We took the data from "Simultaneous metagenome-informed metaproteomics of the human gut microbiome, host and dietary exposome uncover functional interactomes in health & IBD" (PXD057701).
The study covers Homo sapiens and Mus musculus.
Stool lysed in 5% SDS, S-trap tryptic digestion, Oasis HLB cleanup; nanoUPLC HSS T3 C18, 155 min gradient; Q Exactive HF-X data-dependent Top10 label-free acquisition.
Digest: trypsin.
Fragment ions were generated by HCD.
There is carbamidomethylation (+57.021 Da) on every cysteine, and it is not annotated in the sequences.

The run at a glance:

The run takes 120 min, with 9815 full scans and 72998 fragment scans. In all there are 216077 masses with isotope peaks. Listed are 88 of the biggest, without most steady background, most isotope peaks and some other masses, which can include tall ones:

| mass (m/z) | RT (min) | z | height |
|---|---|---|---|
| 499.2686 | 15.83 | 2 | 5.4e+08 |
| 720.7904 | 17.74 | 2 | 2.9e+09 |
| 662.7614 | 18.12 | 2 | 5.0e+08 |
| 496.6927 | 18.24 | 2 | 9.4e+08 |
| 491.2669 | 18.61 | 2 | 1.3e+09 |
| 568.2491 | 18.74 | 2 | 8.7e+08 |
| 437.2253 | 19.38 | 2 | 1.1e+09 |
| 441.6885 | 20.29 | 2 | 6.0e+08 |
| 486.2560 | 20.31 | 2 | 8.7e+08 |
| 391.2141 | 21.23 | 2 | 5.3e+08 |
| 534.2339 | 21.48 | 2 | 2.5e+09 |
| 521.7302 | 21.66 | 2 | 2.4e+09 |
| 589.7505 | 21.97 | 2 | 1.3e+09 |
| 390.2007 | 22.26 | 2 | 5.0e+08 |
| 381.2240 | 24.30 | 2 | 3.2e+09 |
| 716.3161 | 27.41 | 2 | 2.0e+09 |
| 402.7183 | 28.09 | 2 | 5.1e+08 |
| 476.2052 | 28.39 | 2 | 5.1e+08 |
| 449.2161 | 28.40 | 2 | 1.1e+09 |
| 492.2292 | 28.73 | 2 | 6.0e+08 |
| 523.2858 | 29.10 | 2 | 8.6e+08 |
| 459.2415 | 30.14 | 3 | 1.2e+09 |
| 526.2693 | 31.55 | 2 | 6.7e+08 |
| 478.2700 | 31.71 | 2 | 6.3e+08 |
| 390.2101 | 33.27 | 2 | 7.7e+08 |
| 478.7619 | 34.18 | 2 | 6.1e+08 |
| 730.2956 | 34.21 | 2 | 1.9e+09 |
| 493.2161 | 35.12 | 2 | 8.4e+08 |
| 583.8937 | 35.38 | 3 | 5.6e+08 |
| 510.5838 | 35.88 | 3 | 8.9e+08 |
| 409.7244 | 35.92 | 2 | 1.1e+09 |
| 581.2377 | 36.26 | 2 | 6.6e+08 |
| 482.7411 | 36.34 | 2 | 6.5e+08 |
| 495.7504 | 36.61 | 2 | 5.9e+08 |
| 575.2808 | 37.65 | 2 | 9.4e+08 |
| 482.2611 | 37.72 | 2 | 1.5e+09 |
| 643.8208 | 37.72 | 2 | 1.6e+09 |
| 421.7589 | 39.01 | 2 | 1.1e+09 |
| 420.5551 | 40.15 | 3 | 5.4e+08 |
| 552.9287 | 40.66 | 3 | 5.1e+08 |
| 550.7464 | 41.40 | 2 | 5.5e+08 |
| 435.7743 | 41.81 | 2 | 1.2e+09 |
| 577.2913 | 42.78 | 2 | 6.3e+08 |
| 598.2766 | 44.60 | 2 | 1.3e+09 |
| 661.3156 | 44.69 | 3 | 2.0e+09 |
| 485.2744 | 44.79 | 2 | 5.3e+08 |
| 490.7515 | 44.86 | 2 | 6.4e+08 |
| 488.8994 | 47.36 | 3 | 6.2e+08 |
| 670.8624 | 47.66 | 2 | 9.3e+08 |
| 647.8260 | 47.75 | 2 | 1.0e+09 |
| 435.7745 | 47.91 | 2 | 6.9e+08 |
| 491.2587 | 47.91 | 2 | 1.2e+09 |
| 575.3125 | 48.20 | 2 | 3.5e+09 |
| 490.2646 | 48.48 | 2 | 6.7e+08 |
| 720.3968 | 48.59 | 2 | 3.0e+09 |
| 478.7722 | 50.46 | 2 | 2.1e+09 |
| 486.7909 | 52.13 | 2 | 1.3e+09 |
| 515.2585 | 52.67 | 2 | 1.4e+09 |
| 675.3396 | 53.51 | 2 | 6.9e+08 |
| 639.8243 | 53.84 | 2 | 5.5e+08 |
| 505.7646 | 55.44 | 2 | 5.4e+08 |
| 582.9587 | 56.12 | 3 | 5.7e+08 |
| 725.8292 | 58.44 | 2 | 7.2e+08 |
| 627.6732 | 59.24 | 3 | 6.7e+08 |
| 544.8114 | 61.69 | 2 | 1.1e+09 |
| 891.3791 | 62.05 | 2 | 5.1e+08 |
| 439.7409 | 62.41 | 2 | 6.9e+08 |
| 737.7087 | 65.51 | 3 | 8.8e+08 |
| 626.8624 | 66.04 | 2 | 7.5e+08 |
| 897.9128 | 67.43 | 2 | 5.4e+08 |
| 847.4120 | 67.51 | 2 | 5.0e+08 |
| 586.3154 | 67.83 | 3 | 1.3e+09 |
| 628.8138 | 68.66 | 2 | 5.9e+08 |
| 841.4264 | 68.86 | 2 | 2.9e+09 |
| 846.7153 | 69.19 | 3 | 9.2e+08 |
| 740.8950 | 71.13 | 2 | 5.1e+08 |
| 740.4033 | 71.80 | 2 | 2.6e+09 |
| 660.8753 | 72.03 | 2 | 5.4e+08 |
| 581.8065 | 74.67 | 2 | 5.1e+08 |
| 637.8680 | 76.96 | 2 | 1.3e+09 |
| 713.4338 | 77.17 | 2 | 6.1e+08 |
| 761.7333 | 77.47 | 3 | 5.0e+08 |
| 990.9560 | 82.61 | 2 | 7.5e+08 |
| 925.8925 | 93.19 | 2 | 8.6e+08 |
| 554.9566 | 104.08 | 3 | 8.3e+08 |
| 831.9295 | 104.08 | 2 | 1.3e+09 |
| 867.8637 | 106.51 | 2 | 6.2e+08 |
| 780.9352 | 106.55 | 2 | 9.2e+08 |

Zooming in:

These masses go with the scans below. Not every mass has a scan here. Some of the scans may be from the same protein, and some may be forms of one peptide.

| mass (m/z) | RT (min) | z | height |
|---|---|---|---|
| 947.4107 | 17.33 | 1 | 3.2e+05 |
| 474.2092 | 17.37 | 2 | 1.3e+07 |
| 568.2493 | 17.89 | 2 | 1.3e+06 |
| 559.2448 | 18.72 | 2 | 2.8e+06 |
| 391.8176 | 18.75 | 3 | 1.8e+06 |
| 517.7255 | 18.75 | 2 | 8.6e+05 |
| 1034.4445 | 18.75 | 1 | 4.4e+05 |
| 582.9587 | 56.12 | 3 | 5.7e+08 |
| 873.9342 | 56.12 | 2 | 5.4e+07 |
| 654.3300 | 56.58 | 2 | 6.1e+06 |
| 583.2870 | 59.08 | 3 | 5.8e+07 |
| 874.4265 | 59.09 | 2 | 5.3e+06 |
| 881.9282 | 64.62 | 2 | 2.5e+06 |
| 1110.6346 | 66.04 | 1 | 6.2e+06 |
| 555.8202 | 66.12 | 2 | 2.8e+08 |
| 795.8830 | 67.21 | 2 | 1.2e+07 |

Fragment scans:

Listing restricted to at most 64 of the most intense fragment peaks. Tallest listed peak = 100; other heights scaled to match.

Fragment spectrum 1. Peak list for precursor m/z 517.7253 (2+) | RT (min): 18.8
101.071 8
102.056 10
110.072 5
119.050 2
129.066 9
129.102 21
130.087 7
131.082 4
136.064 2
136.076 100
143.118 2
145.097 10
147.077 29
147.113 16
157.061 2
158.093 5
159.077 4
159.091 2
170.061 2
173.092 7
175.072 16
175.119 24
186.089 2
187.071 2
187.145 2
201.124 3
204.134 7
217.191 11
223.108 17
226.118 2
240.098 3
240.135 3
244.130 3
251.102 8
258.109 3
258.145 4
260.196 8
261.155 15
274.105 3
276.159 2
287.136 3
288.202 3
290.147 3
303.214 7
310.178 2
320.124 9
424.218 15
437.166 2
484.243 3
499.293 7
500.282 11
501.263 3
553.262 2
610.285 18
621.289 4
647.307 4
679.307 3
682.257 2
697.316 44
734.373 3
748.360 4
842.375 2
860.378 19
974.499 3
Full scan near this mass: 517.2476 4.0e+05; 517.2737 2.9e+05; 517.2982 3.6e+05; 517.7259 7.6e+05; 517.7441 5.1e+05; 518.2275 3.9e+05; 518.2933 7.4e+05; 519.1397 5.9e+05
Candidate: SSYSGEYGGK
Match confidence: secure
Protein: Zymogen granule membrane protein 16 (Zg16, Q8K0C5, Mus musculus)
Annotated peaks: imm E = 102.06, y1-18 = 129.10, y1-17 = 130.09, imm Y = 136.08, a2 = 147.08, y1 = 147.11, b2-18 = 157.06, GE-28 internal = 159.08, b2 = 175.07, GE internal = 187.07, y2 = 204.13, SY-28 internal = 223.11, y3-17 = 244.13, SY internal = 251.10, y3 = 261.16, SGE internal = 274.11, b3-18 = 320.12, y4 = 424.22, YSGE internal = 437.17, y5 = 553.26, y6 = 610.29, y7-18 = 679.31, y7 = 697.32, y8-18 = 842.38, y8 = 860.38

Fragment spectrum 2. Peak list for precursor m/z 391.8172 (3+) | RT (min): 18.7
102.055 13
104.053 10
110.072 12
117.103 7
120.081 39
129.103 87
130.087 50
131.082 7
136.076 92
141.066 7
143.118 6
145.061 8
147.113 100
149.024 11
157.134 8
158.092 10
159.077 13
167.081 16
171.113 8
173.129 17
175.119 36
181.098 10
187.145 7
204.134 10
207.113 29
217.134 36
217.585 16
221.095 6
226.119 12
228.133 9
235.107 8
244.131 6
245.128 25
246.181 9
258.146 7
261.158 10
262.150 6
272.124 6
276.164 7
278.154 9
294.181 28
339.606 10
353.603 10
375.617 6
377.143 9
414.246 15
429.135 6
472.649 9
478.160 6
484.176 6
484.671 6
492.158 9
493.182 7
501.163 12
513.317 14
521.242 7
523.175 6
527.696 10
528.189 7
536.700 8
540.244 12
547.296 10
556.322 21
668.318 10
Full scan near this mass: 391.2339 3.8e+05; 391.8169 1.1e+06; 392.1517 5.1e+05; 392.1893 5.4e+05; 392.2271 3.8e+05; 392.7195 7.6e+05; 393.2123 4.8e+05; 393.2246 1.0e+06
Compared with scan 1, the neutral mass is about 138.99 Da heavier. The two peak together, so the shorter may have broken off the longer in the ion source. The peaks in common include scan 1's y1, y2 and y3.
Candidate: TSSYSGEYGGK, carrying a calcium ion in place of two protons (+37.947 Da) at an undetermined site
Match confidence: probable
Protein: Zymogen granule membrane protein 16 (Zg16, Q8K0C5, Mus musculus)
Annotated peaks: y1-18 = 129.10, y1-17 = 130.09, y3^2+ = 131.08, imm Y = 136.08, y1 = 147.11, y2 = 204.13, y3-17 = 244.13, y3 = 261.16, y9-18^2+ = 484.18, y9-17^2+ = 484.67, y9^2+ = 493.18, y10-18^2+ = 527.70, y10-17^2+ = 528.19, y10^2+ = 536.70

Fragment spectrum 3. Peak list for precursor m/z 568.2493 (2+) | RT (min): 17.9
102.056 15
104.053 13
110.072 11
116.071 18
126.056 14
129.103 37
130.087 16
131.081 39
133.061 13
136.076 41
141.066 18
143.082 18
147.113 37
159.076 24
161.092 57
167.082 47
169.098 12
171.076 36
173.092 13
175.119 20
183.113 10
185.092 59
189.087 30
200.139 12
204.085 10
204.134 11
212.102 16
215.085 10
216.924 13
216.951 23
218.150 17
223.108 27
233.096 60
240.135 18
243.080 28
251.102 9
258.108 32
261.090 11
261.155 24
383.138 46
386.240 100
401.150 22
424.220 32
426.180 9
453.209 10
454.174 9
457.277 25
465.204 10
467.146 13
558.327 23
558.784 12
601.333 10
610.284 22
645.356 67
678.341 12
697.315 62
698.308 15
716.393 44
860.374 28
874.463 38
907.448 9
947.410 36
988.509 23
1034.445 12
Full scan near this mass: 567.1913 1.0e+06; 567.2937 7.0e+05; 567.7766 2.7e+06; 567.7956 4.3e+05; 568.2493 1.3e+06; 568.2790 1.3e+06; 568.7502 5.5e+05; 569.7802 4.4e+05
Relative to scan 2, the neutral mass is about 37.95 Da lighter. Shared peaks include that scan's y1, y2 and y3.
Candidate: TSSYSGEYGGK
Match confidence: secure
Protein: Zymogen granule membrane protein 16 (Zg16, Q8K0C5, Mus musculus)
Annotated peaks: imm E = 102.06, y1-18 = 129.10, y1-17 = 130.09, imm Y = 136.08, y1 = 147.11, a2 = 161.09, b2-18 = 171.08, b2 = 189.09, y2 = 204.13, b3-18 = 258.11, y3 = 261.16, y4 = 424.22, y9-18^2+ = 465.20, y6 = 610.28, y7 = 697.32, y8 = 860.37, y9 = 947.41, y10 = 1034.45

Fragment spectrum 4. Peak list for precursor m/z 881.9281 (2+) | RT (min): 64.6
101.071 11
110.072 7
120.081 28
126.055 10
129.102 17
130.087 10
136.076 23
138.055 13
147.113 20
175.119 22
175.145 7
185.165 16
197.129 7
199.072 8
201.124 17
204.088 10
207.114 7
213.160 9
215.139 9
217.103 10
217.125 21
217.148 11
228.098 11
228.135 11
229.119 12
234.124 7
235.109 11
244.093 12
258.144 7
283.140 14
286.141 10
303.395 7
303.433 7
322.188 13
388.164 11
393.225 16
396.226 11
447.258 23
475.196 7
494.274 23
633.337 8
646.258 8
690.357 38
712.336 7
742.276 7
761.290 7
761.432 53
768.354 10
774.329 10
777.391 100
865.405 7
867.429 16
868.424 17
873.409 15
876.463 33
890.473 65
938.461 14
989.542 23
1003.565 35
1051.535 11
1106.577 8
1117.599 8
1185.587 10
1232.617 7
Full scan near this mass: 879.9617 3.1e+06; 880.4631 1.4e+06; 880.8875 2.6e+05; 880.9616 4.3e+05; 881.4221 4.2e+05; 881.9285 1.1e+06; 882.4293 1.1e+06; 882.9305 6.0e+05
Candidate: FSH[+15.9949]SGNQLDGPITAFR
Match confidence: probable
Protein: Zymogen granule membrane protein 16 (Zg16, Q8K0C5, Mus musculus)
Annotated peaks: imm Q = 101.07, imm H = 110.07, imm F = 120.08, y1 = 175.12, a2 = 207.11, b2 = 235.11, LDG internal = 286.14, y2 = 322.19, b3 = 388.16, y3 = 393.23, b4 = 475.20, y4 = 494.27, b6 = 646.26, b14-18^2+ = 712.34, y7 = 761.43, b7 = 774.33, parent-17^2+ = 873.41, y8 = 876.46, y9 = 989.54, y10 = 1117.60

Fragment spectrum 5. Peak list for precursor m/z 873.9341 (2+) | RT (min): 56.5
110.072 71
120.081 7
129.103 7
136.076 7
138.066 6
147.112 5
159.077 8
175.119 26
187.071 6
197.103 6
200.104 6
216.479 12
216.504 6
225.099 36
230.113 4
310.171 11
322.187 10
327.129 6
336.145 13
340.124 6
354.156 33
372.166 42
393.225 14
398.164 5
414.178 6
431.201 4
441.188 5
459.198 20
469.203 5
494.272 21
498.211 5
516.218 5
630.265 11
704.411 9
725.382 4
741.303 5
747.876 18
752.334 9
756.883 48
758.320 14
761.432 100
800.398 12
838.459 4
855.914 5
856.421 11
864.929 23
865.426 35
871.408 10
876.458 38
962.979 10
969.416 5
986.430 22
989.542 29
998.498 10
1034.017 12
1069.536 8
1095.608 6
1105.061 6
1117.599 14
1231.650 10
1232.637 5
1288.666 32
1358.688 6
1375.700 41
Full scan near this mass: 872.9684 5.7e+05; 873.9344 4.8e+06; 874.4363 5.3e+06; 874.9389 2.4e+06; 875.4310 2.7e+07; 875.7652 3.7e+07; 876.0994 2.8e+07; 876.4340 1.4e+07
Relative to scan 4, the neutral mass is about 15.99 Da lighter. The peaks in common include that scan's y1, y2, y3, y4, y7, y8, y9 and y10. Moved by the same mass: scan 4's b3 to 372.17, b4 to 459.20, b6 to 630.27.
Candidate: FSHSGNQLDGPITAFR
Match confidence: secure
Protein: Zymogen granule membrane protein 16 (Zg16, Q8K0C5, Mus musculus)
Annotated peaks: imm H = 110.07, imm F = 120.08, y1 = 175.12, SH-28 internal = 197.10, SH internal = 225.10, y2 = 322.19, b3-18 = 354.16, b3 = 372.17, y3 = 393.23, a4 = 431.20, b4-18 = 441.19, b4 = 459.20, y4 = 494.27, b5-18 = 498.21, b5 = 516.22, b6 = 630.27, y6 = 704.41, b7-17 = 741.30, y14-18^2+ = 747.88, y14^2+ = 756.88, b7 = 758.32, y7 = 761.43, y15^2+ = 800.40, parent-18^2+ = 864.93, parent-17^2+ = 865.43, b8 = 871.41, y8 = 876.46, b9-17 = 969.42, b9 = 986.43, y9 = 989.54, y10 = 1117.60, y11 = 1231.65, y12 = 1288.67, y13 = 1375.70

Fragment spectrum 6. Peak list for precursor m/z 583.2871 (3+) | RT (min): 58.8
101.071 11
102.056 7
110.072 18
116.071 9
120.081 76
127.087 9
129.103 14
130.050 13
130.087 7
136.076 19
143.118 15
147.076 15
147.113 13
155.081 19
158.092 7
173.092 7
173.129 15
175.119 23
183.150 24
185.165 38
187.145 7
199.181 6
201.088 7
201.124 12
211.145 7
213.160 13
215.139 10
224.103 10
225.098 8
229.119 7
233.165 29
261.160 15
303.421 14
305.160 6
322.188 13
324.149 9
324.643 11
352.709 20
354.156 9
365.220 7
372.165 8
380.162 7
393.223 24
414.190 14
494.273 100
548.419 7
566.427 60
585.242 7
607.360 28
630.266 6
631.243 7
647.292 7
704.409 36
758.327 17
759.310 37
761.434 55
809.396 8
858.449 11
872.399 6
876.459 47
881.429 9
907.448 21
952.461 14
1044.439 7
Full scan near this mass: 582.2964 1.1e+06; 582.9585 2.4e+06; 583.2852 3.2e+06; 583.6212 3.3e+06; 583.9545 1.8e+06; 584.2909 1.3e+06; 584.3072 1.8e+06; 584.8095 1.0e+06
Against scan 5, this peptide measures about 0.99 Da heavier. Recurring here: scan 5's b3, y1, y2, y3, y4, y6, y7 and y8. Moved by the same mass: scan 5's b6 to 631.24, b7 to 759.31, b8 to 872.40.
Candidate: FSHSGN[+0.9840]QLDGPITAFR
Match confidence: favoured
Other possibilities: FSHSGNQ[+0.9840]LDGPITAFR (outside chance)
These differ only in where the modification sits.
Protein: Zymogen granule membrane protein 16 (Zg16, Q8K0C5, Mus musculus)
Annotated peaks for the leading candidate: imm Q = 101.07, imm H = 110.07, imm F = 120.08, GP-28 internal = 127.09, GP internal = 155.08, y1-17 = 158.09, TA internal = 173.09, y1 = 175.12, PI-28 internal = 183.15, IT-28 internal = 187.15, LD-28 internal = 201.12, PI internal = 211.15, IT internal = 215.14, SH internal = 225.10, LD internal = 229.12, y2-17 = 305.16, y2 = 322.19, y6^2+ = 352.71, b3-18 = 354.16, b3 = 372.17, b7^2+ = 380.16, y3 = 393.22, y4 = 494.27, y5 = 607.36, b6 = 631.24, y6 = 704.41, b7 = 759.31, y7 = 761.43, y8-18 = 858.45, b8 = 872.40, y8 = 876.46, b10 = 1044.44

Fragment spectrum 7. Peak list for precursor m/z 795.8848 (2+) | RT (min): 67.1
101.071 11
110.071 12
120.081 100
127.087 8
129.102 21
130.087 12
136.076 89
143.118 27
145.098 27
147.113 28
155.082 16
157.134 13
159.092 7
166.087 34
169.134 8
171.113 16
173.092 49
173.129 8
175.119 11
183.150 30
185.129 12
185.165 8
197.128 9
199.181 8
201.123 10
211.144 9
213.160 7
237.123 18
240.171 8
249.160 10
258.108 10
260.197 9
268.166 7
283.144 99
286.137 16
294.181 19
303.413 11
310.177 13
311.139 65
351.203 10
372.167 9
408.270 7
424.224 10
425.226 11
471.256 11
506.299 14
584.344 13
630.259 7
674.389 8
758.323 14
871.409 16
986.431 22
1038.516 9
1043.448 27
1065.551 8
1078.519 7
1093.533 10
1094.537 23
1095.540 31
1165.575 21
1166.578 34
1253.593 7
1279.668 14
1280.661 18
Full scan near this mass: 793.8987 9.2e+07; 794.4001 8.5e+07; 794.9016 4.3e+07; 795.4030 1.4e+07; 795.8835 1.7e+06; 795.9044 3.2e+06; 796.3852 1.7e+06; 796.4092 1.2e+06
Against scan 5, the neutral mass is about 156.10 Da lighter. Recurring here: scan 5's b3, b6, b7, b8 and b9. Moved by the same mass: that scan's y2 to 166.09 (y1 here), y3 to 237.12 (y2 here).
Candidate: FSHSGNQLDGPITAF
Match confidence: secure
Protein: Zymogen granule membrane protein 16 (Zg16, Q8K0C5, Mus musculus)
Annotated peaks: imm Q = 101.07, imm H = 110.07, imm F = 120.08, y1 = 166.09, y2 = 237.12, GPI internal = 268.17, b3 = 372.17, b6 = 630.26, b7 = 758.32, b8 = 871.41, b9 = 986.43, b10 = 1043.45, b12 = 1253.59

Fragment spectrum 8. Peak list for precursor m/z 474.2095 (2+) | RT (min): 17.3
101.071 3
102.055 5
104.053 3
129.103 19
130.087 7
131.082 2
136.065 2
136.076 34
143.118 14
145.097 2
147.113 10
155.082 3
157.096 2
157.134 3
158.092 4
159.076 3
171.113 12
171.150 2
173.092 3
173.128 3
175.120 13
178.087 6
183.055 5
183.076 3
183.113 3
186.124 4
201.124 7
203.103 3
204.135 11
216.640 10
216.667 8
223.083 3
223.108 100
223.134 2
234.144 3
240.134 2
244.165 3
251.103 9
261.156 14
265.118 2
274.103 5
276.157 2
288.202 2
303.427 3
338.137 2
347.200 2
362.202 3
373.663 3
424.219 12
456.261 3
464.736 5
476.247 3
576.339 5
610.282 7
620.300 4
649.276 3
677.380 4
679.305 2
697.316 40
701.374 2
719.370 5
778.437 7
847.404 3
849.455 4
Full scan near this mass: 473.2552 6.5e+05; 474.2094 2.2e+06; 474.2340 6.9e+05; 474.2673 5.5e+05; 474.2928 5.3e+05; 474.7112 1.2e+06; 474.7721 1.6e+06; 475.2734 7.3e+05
Relative to scan 1, this peptide measures about 87.03 Da lighter. Recurring here: that scan's y1, y2, y3, y4, y6 and y7.
Candidate: SYSGEYGGK
Match confidence: secure
Protein: Zymogen granule membrane protein 16 (Zg16, Q8K0C5, Mus musculus)
Annotated peaks: imm E = 102.06, y1-18 = 129.10, y1-17 = 130.09, imm Y = 136.08, y1 = 147.11, y2-18 = 186.12, y2 = 204.14, a2 = 223.11, b2 = 251.10, y3 = 261.16, SGE internal = 274.10, b3 = 338.14, y4 = 424.22, y6 = 610.28, y7-18 = 679.31, y7 = 697.32

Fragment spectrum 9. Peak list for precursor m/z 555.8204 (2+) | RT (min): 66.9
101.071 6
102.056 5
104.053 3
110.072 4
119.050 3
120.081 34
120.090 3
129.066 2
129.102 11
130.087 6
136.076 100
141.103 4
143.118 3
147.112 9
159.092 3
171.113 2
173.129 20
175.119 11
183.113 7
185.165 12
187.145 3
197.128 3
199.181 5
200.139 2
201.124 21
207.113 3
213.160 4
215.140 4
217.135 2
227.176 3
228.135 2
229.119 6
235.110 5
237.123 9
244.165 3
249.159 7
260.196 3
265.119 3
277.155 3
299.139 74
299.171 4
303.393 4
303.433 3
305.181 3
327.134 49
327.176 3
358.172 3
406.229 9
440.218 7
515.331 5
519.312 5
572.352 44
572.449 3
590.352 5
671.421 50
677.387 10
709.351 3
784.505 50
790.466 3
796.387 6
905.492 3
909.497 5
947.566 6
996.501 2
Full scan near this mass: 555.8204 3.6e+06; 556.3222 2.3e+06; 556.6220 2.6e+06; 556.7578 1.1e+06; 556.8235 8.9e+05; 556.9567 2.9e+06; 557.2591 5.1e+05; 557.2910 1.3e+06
Candidate: YYIVGLQVR
Match confidence: secure
Protein: Zymogen granule membrane protein 16 (Zg16, Q8K0C5, Mus musculus)
Annotated peaks: imm Q = 101.07, imm Y = 136.08, GL-28 internal = 143.12, GL internal = 171.11, y1 = 175.12, IV-28 internal = 185.17, QV-28 internal = 200.14, IV internal = 213.16, QV internal = 228.14, YI-28 internal = 249.16, YI internal = 277.16, a2 = 299.14, GLQ internal = 299.17, b2 = 327.13, b3 = 440.22, y4 = 515.33, y5 = 572.35, y6 = 671.42, y7 = 784.51, y8 = 947.57

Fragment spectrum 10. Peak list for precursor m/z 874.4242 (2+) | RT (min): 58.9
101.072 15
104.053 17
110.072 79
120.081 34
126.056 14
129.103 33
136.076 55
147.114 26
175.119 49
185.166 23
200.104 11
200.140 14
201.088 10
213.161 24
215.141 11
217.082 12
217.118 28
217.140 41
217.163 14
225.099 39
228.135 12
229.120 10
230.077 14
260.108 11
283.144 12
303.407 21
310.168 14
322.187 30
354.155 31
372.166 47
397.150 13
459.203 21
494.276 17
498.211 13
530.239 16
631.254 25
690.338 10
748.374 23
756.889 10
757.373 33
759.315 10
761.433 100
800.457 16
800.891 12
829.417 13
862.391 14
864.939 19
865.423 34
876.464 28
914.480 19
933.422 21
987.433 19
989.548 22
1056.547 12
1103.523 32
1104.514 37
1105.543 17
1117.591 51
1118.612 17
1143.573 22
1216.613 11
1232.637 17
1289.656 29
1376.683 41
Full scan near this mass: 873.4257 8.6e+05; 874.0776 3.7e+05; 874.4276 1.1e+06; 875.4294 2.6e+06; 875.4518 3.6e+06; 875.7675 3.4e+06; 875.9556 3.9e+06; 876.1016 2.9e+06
Compared with scan 5, the neutral mass is about 0.98 Da heavier. The peaks in common include scan 5's b4, y1, y2, y4, y7, y8, y9 and y10. Moved by the same mass: that scan's b6 to 631.25, b7 to 759.32, b9 to 987.43, y11 to 1232.64, y12 to 1289.66.
Candidate: FSHSGN[+0.9840]QLDGPITAFR
Match confidence: secure
Protein: Zymogen granule membrane protein 16 (Zg16, Q8K0C5, Mus musculus)
Annotated peaks: imm Q = 101.07, imm H = 110.07, imm F = 120.08, y1 = 175.12, IT internal = 215.14, SH internal = 225.10, LD internal = 229.12, y2 = 322.19, b3-18 = 354.16, b3 = 372.17, HSGN[+0.9840] internal = 397.15, b4 = 459.20, y4 = 494.28, b5-18 = 498.21, b6 = 631.25, y14-18^2+ = 748.37, y14^2+ = 757.37, b7 = 759.32, y7 = 761.43, y15^2+ = 800.89, parent-18^2+ = 865.42, y8 = 876.46, b9 = 987.43, y9 = 989.55, y10 = 1117.59, y11 = 1232.64, y12 = 1289.66, y13 = 1376.68

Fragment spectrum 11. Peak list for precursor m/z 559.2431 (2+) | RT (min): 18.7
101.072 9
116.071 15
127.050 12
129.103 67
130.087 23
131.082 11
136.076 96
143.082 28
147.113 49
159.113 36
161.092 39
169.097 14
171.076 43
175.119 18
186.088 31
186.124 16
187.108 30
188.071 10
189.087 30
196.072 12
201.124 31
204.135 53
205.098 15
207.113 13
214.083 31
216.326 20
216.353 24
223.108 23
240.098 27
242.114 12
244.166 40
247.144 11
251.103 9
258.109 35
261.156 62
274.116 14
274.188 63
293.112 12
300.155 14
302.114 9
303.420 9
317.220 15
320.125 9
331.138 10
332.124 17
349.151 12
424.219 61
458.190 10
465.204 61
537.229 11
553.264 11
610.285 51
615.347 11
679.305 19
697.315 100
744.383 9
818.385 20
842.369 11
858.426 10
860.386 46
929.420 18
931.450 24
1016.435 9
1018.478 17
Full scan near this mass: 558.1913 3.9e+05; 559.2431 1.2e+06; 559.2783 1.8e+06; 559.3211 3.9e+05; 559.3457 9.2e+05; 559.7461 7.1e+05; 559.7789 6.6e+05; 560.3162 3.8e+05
Relative to scan 3, this peptide measures about 18.01 Da lighter. The peaks in common include scan 3's b2, y1, y2, y3, y4, y6, y7 and y8. Moved by the same mass: that scan's y10 to 1016.44.
Candidate: TSS[-18.0106]YSGEYGGK
Match confidence: favoured
Other possibilities: T[-18.0106]SSYSGEYGGK (outside chance); TS[-18.0106]SYSGEYGGK (outside chance)
These differ only in where the modification sits.
Protein: Zymogen granule membrane protein 16 (Zg16, Q8K0C5, Mus musculus)
Annotated peaks for the leading candidate: y1-18 = 129.10, y1-17 = 130.09, imm Y = 136.08, y1 = 147.11, a2 = 161.09, b2-18 = 171.08, y2-18 = 186.12, y2-17 = 187.11, b2 = 189.09, y2 = 204.14, YS-28 internal = 223.11, b3-18 = 240.10, YS internal = 251.10, b3 = 258.11, y3 = 261.16, EY internal = 293.11, SS[-18.0106]Y-18 internal = 302.11, SS[-18.0106]Y internal = 320.13, y4 = 424.22, y9^2+ = 465.20, y5 = 553.26, y6 = 610.29, y7-18 = 679.31, y7 = 697.32, y8-18 = 842.37, y8 = 860.39, y10 = 1016.44

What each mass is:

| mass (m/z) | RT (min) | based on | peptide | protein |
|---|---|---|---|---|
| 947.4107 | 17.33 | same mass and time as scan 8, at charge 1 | SYSGEYGGK | Zg16 |
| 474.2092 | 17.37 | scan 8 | SYSGEYGGK | Zg16 |
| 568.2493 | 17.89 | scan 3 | TSSYSGEYGGK | Zg16 |
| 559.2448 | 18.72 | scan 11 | TSS[-18.0106]YSGEYGGK (site uncertain) | Zg16 |
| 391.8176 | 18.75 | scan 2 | TSSYSGEYGGK + a calcium ion in place of two protons (+37.947 Da) (site open) | Zg16 |
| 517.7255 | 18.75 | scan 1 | SSYSGEYGGK | Zg16 |
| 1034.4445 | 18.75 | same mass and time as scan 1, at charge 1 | SSYSGEYGGK | Zg16 |
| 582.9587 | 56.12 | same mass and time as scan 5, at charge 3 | FSHSGNQLDGPITAFR | Zg16 |
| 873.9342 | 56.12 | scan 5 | FSHSGNQLDGPITAFR | Zg16 |
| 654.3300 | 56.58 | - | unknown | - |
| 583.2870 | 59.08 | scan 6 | FSHSGN[+0.9840]QLDGPITAFR (site uncertain) | Zg16 |
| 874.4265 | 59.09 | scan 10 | FSHSGN[+0.9840]QLDGPITAFR | Zg16 |
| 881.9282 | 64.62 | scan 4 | FSH[+15.9949]SGNQLDGPITAFR | Zg16 |
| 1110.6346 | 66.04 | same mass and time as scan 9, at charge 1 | YYIVGLQVR | Zg16 |
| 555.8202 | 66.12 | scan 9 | YYIVGLQVR | Zg16 |
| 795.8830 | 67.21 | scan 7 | FSHSGNQLDGPITAF | Zg16 |

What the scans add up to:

- Scans 1, 2, 3, 4, 5, 6, 7, 8, 9, 10 and 11: 6 peptides of Zymogen granule membrane protein 16 (Zg16, Q8K0C5, Mus musculus). These scans cover residues 23-33, 38-53 and 59-67 of its 167 residues.